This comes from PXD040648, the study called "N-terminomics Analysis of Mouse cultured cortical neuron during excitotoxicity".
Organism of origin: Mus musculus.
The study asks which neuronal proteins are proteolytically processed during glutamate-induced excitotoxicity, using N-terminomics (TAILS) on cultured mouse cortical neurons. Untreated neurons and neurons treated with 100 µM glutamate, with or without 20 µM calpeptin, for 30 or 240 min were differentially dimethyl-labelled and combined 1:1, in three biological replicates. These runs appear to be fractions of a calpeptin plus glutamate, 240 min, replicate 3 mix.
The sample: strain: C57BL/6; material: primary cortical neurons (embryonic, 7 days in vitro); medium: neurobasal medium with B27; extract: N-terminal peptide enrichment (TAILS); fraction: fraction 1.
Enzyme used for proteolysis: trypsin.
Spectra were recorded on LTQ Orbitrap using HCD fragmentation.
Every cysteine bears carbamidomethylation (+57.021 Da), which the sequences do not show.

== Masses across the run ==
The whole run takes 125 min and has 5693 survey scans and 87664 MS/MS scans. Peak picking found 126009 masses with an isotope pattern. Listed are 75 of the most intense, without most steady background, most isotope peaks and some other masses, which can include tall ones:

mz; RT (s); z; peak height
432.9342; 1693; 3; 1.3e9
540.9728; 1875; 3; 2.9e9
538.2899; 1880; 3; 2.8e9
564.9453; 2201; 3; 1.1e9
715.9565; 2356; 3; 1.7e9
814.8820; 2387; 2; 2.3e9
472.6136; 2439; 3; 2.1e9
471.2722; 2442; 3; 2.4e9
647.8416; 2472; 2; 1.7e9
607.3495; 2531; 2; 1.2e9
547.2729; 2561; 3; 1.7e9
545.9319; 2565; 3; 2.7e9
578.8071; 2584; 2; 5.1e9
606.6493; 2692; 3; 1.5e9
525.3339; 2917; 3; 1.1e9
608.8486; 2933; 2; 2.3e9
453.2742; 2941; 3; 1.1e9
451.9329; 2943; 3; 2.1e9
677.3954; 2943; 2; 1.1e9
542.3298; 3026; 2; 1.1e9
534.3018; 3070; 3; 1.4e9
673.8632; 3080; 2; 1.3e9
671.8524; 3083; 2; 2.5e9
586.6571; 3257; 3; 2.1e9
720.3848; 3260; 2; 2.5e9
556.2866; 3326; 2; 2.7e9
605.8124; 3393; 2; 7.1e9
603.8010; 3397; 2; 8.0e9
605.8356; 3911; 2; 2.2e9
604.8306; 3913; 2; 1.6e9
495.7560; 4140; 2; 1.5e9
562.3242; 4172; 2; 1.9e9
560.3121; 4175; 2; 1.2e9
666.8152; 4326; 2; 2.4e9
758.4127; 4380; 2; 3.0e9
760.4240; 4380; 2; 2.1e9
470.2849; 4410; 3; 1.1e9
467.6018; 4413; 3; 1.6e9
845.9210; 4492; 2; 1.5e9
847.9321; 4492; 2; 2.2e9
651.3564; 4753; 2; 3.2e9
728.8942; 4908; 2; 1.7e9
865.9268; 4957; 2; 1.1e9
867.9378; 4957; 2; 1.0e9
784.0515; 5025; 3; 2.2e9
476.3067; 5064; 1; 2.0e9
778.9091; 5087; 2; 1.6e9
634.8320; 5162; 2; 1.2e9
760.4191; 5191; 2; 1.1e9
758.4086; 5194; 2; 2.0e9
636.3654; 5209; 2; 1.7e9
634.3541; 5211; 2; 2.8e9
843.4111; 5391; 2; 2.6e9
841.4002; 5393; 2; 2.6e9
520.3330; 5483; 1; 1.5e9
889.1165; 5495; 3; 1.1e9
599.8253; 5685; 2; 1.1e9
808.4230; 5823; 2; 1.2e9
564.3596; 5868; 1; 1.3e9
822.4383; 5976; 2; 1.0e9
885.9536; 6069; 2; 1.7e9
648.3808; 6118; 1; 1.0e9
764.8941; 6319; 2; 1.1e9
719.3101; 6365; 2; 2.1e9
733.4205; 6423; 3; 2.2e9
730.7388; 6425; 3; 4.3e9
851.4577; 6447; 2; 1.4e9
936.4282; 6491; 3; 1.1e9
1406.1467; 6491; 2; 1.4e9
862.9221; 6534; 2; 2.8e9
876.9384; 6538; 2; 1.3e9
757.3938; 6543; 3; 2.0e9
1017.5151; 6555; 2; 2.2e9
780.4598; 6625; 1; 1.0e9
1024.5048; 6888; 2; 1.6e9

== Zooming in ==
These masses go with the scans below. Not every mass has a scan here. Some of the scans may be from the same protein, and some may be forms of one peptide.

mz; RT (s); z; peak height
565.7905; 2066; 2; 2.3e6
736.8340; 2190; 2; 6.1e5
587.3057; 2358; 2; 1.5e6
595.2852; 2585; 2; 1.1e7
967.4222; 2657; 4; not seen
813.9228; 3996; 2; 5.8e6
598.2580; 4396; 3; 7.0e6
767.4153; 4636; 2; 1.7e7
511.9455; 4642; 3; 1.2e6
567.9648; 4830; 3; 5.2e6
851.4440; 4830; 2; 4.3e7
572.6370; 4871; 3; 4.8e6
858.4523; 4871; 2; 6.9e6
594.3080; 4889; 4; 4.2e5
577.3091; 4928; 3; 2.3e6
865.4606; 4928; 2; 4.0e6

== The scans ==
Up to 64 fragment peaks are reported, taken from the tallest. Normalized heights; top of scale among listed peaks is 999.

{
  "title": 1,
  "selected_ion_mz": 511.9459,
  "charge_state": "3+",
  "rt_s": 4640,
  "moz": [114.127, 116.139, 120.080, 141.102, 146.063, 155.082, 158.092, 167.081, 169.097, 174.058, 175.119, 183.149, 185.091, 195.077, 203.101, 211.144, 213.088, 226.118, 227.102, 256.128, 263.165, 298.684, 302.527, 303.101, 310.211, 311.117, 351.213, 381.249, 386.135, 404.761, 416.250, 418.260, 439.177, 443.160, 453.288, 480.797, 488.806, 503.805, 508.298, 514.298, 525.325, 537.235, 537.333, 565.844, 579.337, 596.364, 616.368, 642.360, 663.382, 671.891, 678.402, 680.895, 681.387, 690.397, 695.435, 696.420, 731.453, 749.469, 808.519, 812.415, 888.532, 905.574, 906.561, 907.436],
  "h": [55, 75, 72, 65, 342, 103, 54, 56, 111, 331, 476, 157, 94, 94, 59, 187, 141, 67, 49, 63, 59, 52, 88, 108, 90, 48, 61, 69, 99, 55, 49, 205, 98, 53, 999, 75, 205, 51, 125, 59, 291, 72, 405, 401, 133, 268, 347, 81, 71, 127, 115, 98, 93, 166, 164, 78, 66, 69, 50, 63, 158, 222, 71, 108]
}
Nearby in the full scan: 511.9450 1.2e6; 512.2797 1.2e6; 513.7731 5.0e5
Call: (ac)-METGPAPLVAPPRR
Estimated confidence: 99%
Peaks accounted for: y1 +R (175.119), y4 +PPR (525.325), y4²⁺ (263.165), y5 +A (596.364), y5²⁺ (298.684), y6 +V (695.435), y7 +L (808.519), y7²⁺ (404.761), y8 +P (905.574), y8²⁺ (453.288), y9²⁺ +A (488.806), y10²⁺ +P (537.333), y11²⁺ +G (565.844), y12²⁺ +T (616.368), y13²⁺ +E (680.895), b1 +(ac)-M (174.058), b2 +E (303.101), y1-NH3 (158.092), y4-NH3 (508.298), y5-NH3 (579.337), y6-NH3 (678.402), b3-H2O (386.135), b4-H2O (443.160), a1 (146.063), internal PA-CO (141.102), internal GP (155.082), internal PA (169.097), internal PL-CO (183.149), internal PL (211.144), internal GPA (226.118), internal TGP (256.128), internal PLV (310.211), internal PPR (351.213), internal APLV (381.249)

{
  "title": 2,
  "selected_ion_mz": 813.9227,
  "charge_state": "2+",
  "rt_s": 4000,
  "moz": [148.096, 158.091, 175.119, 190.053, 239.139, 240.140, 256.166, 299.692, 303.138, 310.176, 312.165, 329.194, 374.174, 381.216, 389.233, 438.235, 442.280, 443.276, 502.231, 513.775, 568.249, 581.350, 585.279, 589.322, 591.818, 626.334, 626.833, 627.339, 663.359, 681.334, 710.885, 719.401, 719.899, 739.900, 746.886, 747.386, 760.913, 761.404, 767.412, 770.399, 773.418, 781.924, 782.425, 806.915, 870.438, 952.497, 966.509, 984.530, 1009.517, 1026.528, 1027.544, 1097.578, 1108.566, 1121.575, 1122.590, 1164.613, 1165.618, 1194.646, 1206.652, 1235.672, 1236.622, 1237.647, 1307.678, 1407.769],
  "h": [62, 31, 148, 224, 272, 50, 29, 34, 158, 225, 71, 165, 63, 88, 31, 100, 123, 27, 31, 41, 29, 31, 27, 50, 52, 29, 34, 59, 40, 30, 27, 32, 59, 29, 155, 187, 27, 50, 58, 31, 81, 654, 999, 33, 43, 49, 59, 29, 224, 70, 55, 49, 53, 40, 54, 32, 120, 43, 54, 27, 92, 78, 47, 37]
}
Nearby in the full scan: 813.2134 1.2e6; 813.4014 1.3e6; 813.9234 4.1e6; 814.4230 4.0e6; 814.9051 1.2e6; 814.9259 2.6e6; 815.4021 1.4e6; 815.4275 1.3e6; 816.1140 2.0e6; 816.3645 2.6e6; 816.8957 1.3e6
Call: (ac)-M(ox)LAAGVGGQGERLPGR
Estimated confidence: 99%
Peaks accounted for: y1 +R (175.119), y3 +PG (329.194), y4 +L (442.280), y10²⁺ (513.775), y12²⁺ +GV (591.818), y13²⁺ +A (627.339), y15²⁺ +LA (719.401), b1 +(ac)-M(ox) (190.053), b2 +L (303.138), b3 +A (374.174), b5 +AG (502.231), y1-NH3 (158.091), y3-NH3 (312.165), y5-NH3 (581.350), y7-NH3 (767.412), y9-NH3 (952.497), y10-NH3 (1009.517), y12-H2O (1164.613), y12-NH3 (1165.618), y13-H2O (1235.672), y14-NH3 (1307.678), y15-NH3²⁺ (710.885), b2-CH4SO (239.139), b3-CH4SO (310.176), b4-CH4SO (381.216), b5-CH4SO (438.235), b12-CH4SO (1121.575), precursor-CH4SO²⁺ (781.924), internal LAA (256.166), precursor-CH4SO²⁺+i (782.425)

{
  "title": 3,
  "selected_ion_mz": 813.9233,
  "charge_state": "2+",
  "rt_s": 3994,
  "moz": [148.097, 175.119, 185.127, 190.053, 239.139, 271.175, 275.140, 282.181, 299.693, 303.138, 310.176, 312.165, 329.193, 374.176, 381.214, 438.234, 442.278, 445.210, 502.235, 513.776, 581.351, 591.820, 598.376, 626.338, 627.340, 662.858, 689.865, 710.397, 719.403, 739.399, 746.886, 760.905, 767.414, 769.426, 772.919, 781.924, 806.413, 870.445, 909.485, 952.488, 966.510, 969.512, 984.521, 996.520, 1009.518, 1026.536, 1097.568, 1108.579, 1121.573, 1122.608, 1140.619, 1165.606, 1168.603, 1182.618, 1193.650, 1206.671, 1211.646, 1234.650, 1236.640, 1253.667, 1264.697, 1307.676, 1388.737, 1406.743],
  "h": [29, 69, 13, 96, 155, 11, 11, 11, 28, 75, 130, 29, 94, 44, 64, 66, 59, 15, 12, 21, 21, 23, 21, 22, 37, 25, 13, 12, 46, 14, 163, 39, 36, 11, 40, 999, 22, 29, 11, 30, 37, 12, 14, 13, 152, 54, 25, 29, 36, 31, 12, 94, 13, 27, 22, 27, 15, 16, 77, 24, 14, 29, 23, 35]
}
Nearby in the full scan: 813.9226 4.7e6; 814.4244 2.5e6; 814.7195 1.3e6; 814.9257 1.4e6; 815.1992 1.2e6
Same precursor as scan 2 and at about the same time. Recurring here: that scan's b5, y1, y3, y4, y10²⁺, y12²⁺, y13²⁺ and y15²⁺.
Call: (ac)-M(ox)LAAGVGGQGERLPGR
Estimated confidence: 99%
Peaks accounted for: y1 +R (175.119), y3 +PG (329.193), y4 +L (442.278), y5 +R (598.376), y9 (969.512), y10 +G (1026.536), y10²⁺ (513.776), y12 +GV (1182.618), y12²⁺ (591.820), y13 +A (1253.667), y13²⁺ (627.340), y14²⁺ +A (662.858), y15²⁺ +L (719.403), b1 +(ac)-M(ox) (190.053), b2 +L (303.138), b3 +A (374.176), b4 +A (445.210), b5 +G (502.235), y3-NH3 (312.165), y5-NH3 (581.351), y6-NH3 (710.397), y7-NH3 (767.414), y9-NH3 (952.488), y10-NH3 (1009.518), y11-NH3 (1108.579), y12-NH3 (1165.606), y13-NH3 (1236.640), y14-NH3 (1307.676), b2-CH4SO (239.139), b3-CH4SO (310.176), b4-CH4SO (381.214), b5-CH4SO (438.234), b12-CH4SO (1121.573), b13-CH4SO (1234.650), b15-CH4SO (1388.737), a2 (275.140), precursor-CH4SO²⁺ (781.924)

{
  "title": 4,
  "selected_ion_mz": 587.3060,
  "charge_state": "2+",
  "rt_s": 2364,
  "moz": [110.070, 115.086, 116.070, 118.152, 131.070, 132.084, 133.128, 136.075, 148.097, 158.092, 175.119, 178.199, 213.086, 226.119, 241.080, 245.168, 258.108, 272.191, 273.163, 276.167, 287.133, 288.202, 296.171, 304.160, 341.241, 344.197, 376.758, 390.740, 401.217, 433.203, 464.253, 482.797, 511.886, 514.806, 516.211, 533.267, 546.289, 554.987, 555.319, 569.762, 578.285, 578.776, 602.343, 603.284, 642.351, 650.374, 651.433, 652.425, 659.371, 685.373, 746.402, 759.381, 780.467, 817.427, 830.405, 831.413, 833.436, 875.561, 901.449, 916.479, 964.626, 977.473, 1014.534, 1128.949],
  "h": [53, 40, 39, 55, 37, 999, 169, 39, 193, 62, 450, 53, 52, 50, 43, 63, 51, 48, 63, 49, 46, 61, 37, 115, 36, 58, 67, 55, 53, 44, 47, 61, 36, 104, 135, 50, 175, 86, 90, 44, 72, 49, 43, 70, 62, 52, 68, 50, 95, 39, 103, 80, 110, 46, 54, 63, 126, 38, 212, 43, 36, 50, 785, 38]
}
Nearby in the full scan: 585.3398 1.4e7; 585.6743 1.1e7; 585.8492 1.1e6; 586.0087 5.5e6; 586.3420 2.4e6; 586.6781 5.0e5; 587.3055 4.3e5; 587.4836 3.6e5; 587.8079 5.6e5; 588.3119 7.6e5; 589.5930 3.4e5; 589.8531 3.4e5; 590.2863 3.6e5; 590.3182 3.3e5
Call: (me2)-MLAAGVGGQGER
Estimated confidence: 90%
Peaks accounted for: y1 +R (175.119), y2 +E (304.160), y6 (603.284), y8 +GV (759.381), y9 +A (830.405), y10 +A (901.449), y11 +L (1014.534), b2 +(me2)-ML (273.163), b3 +A (344.197), b8 (685.373), y1-NH3 (158.092), y2-NH3 (287.133), a1 (132.084), a2 (245.168)

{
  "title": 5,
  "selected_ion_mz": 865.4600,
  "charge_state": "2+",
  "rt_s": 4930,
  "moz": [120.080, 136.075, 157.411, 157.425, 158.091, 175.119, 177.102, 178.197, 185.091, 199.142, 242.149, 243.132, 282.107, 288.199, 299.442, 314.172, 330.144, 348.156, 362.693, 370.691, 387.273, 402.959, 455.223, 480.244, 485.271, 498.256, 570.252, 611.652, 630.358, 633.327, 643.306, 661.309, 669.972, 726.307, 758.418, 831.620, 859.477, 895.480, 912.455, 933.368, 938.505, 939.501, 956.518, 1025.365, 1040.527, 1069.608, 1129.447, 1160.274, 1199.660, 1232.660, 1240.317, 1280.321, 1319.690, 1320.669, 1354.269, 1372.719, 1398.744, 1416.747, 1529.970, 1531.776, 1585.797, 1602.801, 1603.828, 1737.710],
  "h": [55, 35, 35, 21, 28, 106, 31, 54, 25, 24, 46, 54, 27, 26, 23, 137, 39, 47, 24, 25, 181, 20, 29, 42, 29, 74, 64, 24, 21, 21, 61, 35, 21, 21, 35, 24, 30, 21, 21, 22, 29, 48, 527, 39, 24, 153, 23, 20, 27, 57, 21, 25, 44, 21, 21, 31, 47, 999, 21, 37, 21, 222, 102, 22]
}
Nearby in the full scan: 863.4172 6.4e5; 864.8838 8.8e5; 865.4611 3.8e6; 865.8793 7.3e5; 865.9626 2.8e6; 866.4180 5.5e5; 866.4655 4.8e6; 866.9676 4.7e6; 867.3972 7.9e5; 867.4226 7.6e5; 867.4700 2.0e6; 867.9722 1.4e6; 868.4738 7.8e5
Call: (me2)-VADPSYLPTQQDVLR
Estimated confidence: 90%
Peaks accounted for: y1 +R (175.119), y2 +L (288.199), y3 +V (387.273), y5 +QD (630.358), y6 +Q (758.418), y7 +T (859.477), y8 +P (956.518), y9 +L (1069.608), y10 +Y (1232.660), y11 +S (1319.690), y12 +P (1416.747), y13 +D (1531.776), y14 +A (1602.801), b2 +(me2)-VA (199.142), b3 +D (314.172), b5 +PS (498.256), b6 +Y (661.309), y1-NH3 (158.091), y4-NH3 (485.271), y8-H2O (938.505), y8-NH3 (939.501), y12-H2O (1398.744), y14-NH3 (1585.797), b5-H2O (480.244), b6-H2O (643.306), a6 (633.327), internal PS (185.091), internal PSY-H2O (330.144), internal PSY (348.156), internal PTQQ (455.223), internal PTQQD (570.252), imm Y (136.075)

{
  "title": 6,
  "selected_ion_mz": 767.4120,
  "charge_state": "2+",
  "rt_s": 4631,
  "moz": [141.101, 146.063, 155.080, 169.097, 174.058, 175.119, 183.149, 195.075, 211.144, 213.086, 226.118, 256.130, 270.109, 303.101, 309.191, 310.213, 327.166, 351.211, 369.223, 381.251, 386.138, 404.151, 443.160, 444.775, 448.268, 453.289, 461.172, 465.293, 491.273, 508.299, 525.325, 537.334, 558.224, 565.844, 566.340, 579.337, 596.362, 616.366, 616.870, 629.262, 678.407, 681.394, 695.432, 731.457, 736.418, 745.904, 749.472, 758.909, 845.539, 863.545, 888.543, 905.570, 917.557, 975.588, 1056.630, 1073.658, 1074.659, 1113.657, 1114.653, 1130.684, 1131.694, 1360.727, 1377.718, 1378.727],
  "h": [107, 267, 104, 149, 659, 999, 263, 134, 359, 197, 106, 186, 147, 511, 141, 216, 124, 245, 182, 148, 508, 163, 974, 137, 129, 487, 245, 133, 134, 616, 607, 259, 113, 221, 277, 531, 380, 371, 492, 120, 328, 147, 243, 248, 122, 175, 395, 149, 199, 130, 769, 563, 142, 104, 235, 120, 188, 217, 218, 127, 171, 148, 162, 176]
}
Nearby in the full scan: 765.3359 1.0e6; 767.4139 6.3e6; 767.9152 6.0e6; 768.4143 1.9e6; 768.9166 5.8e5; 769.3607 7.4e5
Same neutral mass as scan 1, at another charge and at about the same time. Recurring here: that scan's y4, y5, y6, y8, y8²⁺, y10²⁺, y11²⁺ and y12²⁺.
Call: (ac)-METGPAPLVAPPRR
Estimated confidence: 99%
Peaks accounted for: y1 +R (175.119), y4 +PPR (525.325), y5 +A (596.362), y6 +V (695.432), y8 +PL (905.570), y8²⁺ (453.289), y10 +PA (1073.658), y10²⁺ (537.334), y11 +G (1130.684), y11²⁺ (565.844), y12²⁺ +T (616.366), b1 +(ac)-M (174.058), b2 +E (303.101), b3 +T (404.151), b4 +G (461.172), b5 +P (558.224), b6 +A (629.262), y4-NH3 (508.299), y5-NH3 (579.337), y6-NH3 (678.407), y8-NH3 (888.543), y8-NH3²⁺ (444.775), y10-NH3 (1056.630), y11-NH3 (1113.657), b3-H2O (386.138), b4-H2O (443.160), a1 (146.063), precursor-NH3²⁺ (758.909), internal PA-CO (141.101), internal GP (155.080), internal PA (169.097), internal PL-CO (183.149), internal PL (211.144), internal GPA (226.118), internal TGP (256.130), internal PLV (310.213), internal TGPA (327.166), internal APLV (381.251), y11²⁺+i (566.340), y12²⁺+i (616.870), y11-NH3+i (1114.653), y11+i (1131.694)

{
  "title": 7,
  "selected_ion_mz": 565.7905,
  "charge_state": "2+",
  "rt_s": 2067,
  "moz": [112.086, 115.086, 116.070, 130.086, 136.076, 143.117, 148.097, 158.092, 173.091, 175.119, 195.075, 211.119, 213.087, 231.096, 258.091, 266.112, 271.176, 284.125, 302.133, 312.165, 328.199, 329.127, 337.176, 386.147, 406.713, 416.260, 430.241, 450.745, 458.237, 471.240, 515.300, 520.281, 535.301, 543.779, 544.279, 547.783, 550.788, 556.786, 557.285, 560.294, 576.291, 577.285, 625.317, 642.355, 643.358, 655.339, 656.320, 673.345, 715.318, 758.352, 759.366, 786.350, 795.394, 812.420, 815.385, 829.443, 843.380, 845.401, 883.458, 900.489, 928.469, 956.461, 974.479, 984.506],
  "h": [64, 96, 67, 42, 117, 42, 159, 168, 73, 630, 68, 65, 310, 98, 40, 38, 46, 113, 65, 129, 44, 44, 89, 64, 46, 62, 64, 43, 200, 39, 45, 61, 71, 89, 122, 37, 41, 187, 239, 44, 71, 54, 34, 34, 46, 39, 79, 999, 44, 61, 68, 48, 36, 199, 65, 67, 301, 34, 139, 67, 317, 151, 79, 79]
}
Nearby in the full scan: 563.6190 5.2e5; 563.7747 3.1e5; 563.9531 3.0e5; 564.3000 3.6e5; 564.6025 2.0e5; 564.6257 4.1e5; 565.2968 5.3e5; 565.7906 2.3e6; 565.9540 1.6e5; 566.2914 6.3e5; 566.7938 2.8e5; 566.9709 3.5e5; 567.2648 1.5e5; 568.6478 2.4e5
Call: (ac)-STARPCAGLR
Estimated confidence: 99%
Peaks accounted for: y1 +R (175.119), y4 +AGL (416.260), y5 +C (576.291), y6 +P (673.345), y6²⁺ (337.176), y7 +R (829.443), y8 +A (900.489), y8²⁺ (450.745), b2 +(ac)-ST (231.096), b3 +A (302.133), b4 +R (458.237), b6 +PC (715.318), b7 +A (786.350), b8 +G (843.380), b9 +L (956.461), y1-NH3 (158.092), y2-NH3 (271.176), y3-NH3 (328.199), y6-NH3 (656.320), y7-NH3 (812.420), y7-NH3²⁺ (406.713), y8-NH3 (883.458), y9-NH3 (984.506), b2-H2O (213.087), b3-H2O (284.125), a4 (430.241), a8 (815.385), a9 (928.469), precursor-H2O²⁺ (556.786), precursor-NH3²⁺ (557.285), internal TA (173.091), internal PC (258.091), internal PCA (329.127), internal PCAG (386.147), imm R-NH3 (112.086)

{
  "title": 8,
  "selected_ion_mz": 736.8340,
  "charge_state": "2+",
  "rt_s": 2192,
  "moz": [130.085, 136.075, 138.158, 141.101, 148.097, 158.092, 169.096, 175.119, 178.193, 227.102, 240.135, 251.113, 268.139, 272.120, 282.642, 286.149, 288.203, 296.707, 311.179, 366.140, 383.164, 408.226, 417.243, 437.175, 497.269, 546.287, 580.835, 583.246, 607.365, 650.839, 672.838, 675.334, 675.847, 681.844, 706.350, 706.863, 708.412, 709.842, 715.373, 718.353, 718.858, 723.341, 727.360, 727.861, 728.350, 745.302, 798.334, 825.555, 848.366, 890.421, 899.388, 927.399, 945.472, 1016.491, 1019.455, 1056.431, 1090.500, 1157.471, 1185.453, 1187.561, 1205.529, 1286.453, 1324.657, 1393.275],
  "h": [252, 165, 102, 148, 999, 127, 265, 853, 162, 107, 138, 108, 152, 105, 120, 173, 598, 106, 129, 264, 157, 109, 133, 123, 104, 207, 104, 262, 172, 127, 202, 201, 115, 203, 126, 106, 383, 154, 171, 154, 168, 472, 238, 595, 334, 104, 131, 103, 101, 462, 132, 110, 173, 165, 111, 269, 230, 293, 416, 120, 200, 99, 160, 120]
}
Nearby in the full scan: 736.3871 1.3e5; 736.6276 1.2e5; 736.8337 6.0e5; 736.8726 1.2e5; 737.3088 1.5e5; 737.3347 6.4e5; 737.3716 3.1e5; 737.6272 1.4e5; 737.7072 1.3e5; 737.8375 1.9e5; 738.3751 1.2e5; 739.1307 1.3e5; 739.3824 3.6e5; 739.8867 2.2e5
Call: (pyro)-QRDAESQEEELR
Estimated confidence: 99%
Peaks accounted for: y1 +R (175.119), y2 +L (288.203), y3 +E (417.243), y4 +E (546.287), y5 +E (675.334), y7 +SQ (890.421), y8 +E (1019.455), y9 +A (1090.500), y10 +D (1205.529), b2 +(pyro)-QR (268.139), b3 +D (383.164), b5 +AE (583.246), b7 +SQ (798.334), b8 +E (927.399), b9 +E (1056.431), b10 +E (1185.453), y1-NH3 (158.092), b2-NH3 (251.113), b3-NH3 (366.140), b4-NH3 (437.175), a8 (899.388), a10 (1157.471)

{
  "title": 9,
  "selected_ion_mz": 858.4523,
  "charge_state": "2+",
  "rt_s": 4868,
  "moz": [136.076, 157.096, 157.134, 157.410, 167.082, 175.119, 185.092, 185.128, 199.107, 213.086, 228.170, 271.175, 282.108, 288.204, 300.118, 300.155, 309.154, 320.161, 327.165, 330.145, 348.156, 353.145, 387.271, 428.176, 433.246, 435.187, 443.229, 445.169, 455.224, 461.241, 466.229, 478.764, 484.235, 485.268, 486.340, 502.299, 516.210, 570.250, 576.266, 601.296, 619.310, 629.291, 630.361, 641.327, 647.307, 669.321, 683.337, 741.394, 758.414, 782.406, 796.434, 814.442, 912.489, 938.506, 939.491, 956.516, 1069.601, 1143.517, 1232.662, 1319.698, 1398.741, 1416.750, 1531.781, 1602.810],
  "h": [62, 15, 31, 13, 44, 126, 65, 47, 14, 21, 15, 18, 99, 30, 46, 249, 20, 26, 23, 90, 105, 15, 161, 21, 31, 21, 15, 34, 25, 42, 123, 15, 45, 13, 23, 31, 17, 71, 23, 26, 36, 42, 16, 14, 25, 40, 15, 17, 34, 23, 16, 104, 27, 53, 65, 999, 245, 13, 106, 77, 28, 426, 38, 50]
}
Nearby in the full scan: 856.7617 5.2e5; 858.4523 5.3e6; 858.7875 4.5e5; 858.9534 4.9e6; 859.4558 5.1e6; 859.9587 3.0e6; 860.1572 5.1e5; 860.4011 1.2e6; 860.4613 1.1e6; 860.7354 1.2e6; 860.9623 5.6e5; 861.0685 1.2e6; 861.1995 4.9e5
Call: unassigned

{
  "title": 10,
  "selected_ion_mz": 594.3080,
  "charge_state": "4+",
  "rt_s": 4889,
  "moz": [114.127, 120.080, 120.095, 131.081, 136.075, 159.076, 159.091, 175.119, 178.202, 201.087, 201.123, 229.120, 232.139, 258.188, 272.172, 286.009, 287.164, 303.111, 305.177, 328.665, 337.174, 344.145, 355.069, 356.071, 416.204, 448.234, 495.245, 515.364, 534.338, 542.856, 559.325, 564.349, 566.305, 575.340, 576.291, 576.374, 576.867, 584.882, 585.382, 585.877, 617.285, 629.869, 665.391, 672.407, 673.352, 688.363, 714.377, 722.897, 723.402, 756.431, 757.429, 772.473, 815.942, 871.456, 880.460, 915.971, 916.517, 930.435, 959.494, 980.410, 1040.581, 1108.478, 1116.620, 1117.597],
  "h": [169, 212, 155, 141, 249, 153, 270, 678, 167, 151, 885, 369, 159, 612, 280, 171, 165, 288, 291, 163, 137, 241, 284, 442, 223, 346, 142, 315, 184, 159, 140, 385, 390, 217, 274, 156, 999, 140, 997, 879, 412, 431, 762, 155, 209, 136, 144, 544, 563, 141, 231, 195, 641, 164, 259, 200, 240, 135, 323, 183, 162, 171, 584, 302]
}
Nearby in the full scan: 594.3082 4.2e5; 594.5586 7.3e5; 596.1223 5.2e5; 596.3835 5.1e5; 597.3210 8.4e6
Call: VEDLSAEWDAMGGK(me2)VQDIK(me2)AR
Estimated confidence: 80%
Peaks accounted for: y1 +R (175.119), y4 +IK(me2)A (515.364), y4²⁺ (258.188), y10²⁺ (564.349), y11²⁺ +M (629.869), y12²⁺ +A (665.391), y13²⁺ +D (722.897), y14²⁺ +W (815.942), y15²⁺ +E (880.460), y16²⁺ +A (915.971), y17²⁺ +S (959.494), b2 +VE (229.120), b3 +D (344.145), b8 (930.435), y13-NH3²⁺ (714.377), y15-H2O²⁺ (871.456), a2 (201.123), imm W (159.091), y13²⁺+i (723.402)

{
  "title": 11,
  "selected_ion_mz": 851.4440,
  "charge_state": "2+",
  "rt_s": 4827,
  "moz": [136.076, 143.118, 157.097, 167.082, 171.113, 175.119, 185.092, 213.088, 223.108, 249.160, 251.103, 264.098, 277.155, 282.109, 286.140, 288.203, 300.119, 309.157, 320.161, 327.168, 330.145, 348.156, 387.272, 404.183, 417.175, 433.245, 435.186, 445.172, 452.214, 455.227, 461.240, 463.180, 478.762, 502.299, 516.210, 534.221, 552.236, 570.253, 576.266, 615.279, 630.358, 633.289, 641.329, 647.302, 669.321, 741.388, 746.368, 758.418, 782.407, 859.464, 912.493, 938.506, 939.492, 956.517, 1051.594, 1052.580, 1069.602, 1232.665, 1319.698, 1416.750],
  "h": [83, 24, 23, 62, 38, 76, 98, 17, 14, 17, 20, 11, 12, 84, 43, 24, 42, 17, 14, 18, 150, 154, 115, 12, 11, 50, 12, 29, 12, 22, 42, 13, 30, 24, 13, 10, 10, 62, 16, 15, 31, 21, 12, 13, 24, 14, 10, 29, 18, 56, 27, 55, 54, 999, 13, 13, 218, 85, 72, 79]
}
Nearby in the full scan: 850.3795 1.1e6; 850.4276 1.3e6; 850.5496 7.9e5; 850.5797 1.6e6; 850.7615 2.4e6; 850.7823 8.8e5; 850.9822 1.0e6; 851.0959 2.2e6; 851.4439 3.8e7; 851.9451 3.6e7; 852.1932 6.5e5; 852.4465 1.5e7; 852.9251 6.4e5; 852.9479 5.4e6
Compared with scan 5, this peptide measures about 28.03 Da lighter. Shared peaks include that scan's y5, y6, y7, y8, y9, y10, y11 and y12. Shifted by that mass: scan 5's b2 to 171.113, b3 to 286.140, b6 to 633.289.
Call: VADPSYLPTQQDVLR
Estimated confidence: 99%
Peaks accounted for: y1 +R (175.119), y2 +L (288.203), y3 +V (387.272), y4 +D (502.299), y5 +Q (630.358), y6 +Q (758.418), y7 +T (859.464), y8 +P (956.517), y8²⁺ (478.762), y9 +L (1069.602), y10 +Y (1232.665), y11 +S (1319.698), y12 +P (1416.750), b2 +VA (171.113), b3 +D (286.140), b6 +PSY (633.289), b7 +L (746.368), y6-NH3 (741.388), y8-H2O (938.506), y8-NH3 (939.492), y9-H2O (1051.594), y9-NH3 (1052.580), b5-H2O (452.214), b6-H2O (615.279), a2 (143.118), internal PS-CO (157.097), internal PS-H2O (167.082), internal PS (185.092), internal DP (213.088), internal SY-CO (223.108), internal YL-CO (249.160), internal SY (251.103), internal YL (277.155), internal DPS-H2O (282.109), internal DPS (300.119), internal PTQ-H2O (309.157), internal PTQ (327.168), internal PSY-H2O (330.145), internal PSY (348.156), internal PTQQ (455.227), internal PSYL (461.240), internal DPSY (463.180), internal PTQQD (570.253), internal PTQQDV (669.321), imm Y (136.076)

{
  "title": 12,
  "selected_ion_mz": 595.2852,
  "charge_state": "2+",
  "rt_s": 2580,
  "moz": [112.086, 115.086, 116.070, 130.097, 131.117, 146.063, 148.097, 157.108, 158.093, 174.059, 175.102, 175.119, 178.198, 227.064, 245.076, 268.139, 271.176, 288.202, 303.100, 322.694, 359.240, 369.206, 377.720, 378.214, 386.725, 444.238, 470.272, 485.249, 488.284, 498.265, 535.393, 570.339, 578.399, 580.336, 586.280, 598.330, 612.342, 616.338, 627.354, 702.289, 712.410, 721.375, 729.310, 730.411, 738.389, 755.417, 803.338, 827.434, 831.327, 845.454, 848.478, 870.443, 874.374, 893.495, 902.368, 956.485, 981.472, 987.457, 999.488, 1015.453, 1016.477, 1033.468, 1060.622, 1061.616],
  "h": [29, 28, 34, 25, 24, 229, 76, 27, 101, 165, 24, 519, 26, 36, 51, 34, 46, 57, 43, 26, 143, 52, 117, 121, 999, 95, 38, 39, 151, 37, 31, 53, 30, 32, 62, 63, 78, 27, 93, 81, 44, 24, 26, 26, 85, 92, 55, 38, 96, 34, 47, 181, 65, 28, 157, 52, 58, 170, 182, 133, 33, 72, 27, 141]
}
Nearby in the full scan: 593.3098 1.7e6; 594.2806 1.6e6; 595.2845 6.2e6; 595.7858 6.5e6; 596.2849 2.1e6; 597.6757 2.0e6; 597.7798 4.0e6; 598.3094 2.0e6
Call: (ac)-MEDQREALR
Estimated confidence: 99%
Peaks accounted for: y1 +R (175.119), y2 +L (288.202), y3 +A (359.240), y4 +E (488.284), y5²⁺ +R (322.694), y6²⁺ +Q (386.725), y7²⁺ +D (444.238), b1 +(ac)-M (174.059), b2 +E (303.100), b5 +DQR (702.289), b6 +E (831.327), b7 +A (902.368), b8 +L (1015.453), y1-H2O (157.108), y1-NH3 (158.093), y2-NH3 (271.176), y4-H2O (470.272), y5-NH3 (627.354), y6-NH3 (755.417), y6-H2O²⁺ (377.720), y6-NH3²⁺ (378.214), y7-NH3 (870.443), y8-NH3 (999.488), a1 (146.063), a6 (803.338), a7 (874.374), a8 (987.457), precursor-H2O²⁺ (586.280), internal ED-H2O (227.064), internal ED (245.076), internal QREA (485.249), imm R-NH3 (112.086)

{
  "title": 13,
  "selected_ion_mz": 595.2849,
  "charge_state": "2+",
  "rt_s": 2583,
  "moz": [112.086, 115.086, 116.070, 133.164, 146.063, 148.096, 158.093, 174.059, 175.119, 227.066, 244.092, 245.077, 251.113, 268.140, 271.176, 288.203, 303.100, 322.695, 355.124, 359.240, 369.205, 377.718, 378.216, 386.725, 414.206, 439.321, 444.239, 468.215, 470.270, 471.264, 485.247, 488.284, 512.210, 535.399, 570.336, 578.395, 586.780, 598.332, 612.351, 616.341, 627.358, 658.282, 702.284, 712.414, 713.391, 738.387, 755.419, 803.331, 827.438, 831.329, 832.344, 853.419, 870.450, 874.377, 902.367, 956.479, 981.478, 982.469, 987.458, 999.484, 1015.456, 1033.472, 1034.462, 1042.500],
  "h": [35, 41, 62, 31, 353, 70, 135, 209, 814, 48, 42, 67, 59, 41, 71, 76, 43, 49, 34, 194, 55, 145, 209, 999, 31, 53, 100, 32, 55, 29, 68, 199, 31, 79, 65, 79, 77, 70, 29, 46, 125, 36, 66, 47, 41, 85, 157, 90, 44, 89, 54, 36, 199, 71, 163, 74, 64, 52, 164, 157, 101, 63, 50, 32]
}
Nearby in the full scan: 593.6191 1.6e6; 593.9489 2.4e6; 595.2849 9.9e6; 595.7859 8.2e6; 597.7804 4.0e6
Same precursor as scan 12 and at about the same time. Recurring here: scan 12's b8, y1, y2, y3, y4, y5²⁺, y6²⁺ and y7²⁺.
Call: (ac)-MEDQREALR
Estimated confidence: 99%
Peaks accounted for: y1 +R (175.119), y2 +L (288.203), y3 +A (359.240), y4 +E (488.284), y5²⁺ +R (322.695), y6²⁺ +Q (386.725), y7²⁺ +D (444.239), b1 +(ac)-M (174.059), b2 +E (303.100), b5 +DQR (702.284), b6 +E (831.329), b7 +A (902.367), b8 +L (1015.456), y1-NH3 (158.093), y2-NH3 (271.176), y4-H2O (470.270), y5-NH3 (627.358), y6-NH3 (755.419), y6-H2O²⁺ (377.718), y6-NH3²⁺ (378.216), y7-NH3 (870.450), y8-NH3 (999.484), a1 (146.063), a6 (803.331), a7 (874.377), a8 (987.458), internal ED-H2O (227.066), internal DQ (244.092), internal ED (245.077), internal QREA (485.247), imm R-NH3 (112.086)

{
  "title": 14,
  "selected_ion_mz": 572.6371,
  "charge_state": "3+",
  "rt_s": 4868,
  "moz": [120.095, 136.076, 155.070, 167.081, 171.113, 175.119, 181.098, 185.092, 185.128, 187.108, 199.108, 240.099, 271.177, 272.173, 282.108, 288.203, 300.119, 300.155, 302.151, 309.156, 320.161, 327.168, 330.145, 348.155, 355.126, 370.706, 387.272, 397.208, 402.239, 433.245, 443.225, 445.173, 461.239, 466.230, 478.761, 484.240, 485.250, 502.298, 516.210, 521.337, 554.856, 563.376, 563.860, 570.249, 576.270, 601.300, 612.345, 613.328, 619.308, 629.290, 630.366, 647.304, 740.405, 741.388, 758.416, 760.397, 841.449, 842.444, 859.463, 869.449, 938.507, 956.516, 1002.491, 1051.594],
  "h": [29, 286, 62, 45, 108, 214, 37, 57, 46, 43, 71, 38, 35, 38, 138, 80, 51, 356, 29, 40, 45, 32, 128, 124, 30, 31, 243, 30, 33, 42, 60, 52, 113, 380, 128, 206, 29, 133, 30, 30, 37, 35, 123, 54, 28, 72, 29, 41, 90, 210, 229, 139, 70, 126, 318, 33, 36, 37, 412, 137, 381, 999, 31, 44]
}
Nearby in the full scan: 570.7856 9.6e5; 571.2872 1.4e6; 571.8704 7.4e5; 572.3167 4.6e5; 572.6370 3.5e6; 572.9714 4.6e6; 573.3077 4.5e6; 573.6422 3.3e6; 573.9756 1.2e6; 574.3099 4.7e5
Call: unknown

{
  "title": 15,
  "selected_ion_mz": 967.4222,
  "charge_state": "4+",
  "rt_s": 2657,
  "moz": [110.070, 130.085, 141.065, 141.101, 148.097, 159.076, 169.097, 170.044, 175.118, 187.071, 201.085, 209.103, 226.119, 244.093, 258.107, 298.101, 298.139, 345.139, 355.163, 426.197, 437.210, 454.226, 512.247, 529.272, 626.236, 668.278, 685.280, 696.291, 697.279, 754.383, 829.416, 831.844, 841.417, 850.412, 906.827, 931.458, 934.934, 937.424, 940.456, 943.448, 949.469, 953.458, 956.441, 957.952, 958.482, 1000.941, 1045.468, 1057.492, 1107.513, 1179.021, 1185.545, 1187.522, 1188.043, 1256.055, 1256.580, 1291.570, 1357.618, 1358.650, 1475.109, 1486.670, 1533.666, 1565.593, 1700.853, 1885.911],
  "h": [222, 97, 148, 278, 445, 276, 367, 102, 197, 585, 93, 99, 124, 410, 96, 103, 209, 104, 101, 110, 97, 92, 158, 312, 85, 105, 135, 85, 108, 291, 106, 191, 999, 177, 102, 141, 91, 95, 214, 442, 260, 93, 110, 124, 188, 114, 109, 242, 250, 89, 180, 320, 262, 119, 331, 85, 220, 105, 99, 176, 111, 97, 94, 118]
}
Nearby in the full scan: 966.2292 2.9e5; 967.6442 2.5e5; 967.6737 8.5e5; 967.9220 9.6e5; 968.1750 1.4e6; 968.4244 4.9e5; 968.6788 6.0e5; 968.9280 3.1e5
Call: GEGEPAEQSGDLDAHCGGVDGEGK(me2)ETAQTDSPQPQER
Estimated confidence: 85%
Peaks accounted for: y1 +R (175.118), y4 +PQE (529.272), y6 +PQ (754.383), y7 +S (841.417), y8 +D (956.441), y9 +T (1057.492), y10 +Q (1185.545), y11 +A (1256.580), y12 +T (1357.618), y13 +E (1486.670), y15²⁺ +GK(me2) (850.412), y17 +GE (1885.911), y17²⁺ (943.448), y21²⁺ (1107.513), y22²⁺ +C (1187.522), y23²⁺ +H (1256.055), y24²⁺ +A (1291.570), y26³⁺ +LD (937.424), b2 +GE (187.071), b3 +G (244.093), y4-NH3 (512.247), y17-NH3²⁺ (934.934), y22-NH3²⁺ (1179.021), a2 (159.076), internal PA-CO (141.101), internal PA (169.097), internal AE (201.085), internal AH (209.103), internal PQ (226.119), internal EQ (258.107), internal EPA (298.139), internal EQS (345.139), internal PQE (355.163), internal PAEQ (426.197), internal LDAH (437.210), imm H (110.070)

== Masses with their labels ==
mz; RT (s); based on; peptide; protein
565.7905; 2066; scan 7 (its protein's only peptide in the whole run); (ac)-STARPCAGLR; Yrdc (rests on one peptide)
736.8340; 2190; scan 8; (pyro)-QRDAESQEEELR; Cracd
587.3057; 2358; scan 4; (me2)-MLAAGVGGQGER; Sap18b
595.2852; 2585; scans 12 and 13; (ac)-MEDQREALR; Fsd1
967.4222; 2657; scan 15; GEGEPAEQSGDLDAHCGGVDGEGK(me2)ETAQTDSPQPQER; Cracd
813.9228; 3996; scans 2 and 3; (ac)-M(ox)LAAGVGGQGERLPGR; Sap18b
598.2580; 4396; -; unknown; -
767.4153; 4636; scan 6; (ac)-METGPAPLVAPPRR; Tbc1d10b
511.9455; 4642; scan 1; (ac)-METGPAPLVAPPRR; Tbc1d10b
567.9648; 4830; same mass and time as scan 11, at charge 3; VADPSYLPTQQDVLR; Gnaq
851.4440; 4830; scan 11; VADPSYLPTQQDVLR; Gnaq
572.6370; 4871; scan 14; unknown; -
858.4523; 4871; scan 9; unknown; -
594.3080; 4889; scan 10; VEDLSAEWDAMGGK(me2)VQDIK(me2)AR (uncertain); Fsd1, if the peptide is right
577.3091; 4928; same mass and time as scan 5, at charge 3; (me2)-VADPSYLPTQQDVLR; Gnaq
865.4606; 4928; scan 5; (me2)-VADPSYLPTQQDVLR; Gnaq

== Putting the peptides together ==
- Scans 2, 3 and 4: 2 peptides of Histone deacetylase complex subunit SAP18 (Sap18b, E9Q317). These scans cover residues 1-16 of its 172 residues.
- Scans 8 and 15: 2 peptides of Capping protein-inhibiting regulator of actin dynamics (Cracd, Q5PR69). These scans cover residues 435-446 and 541-577 of its 1291 residues.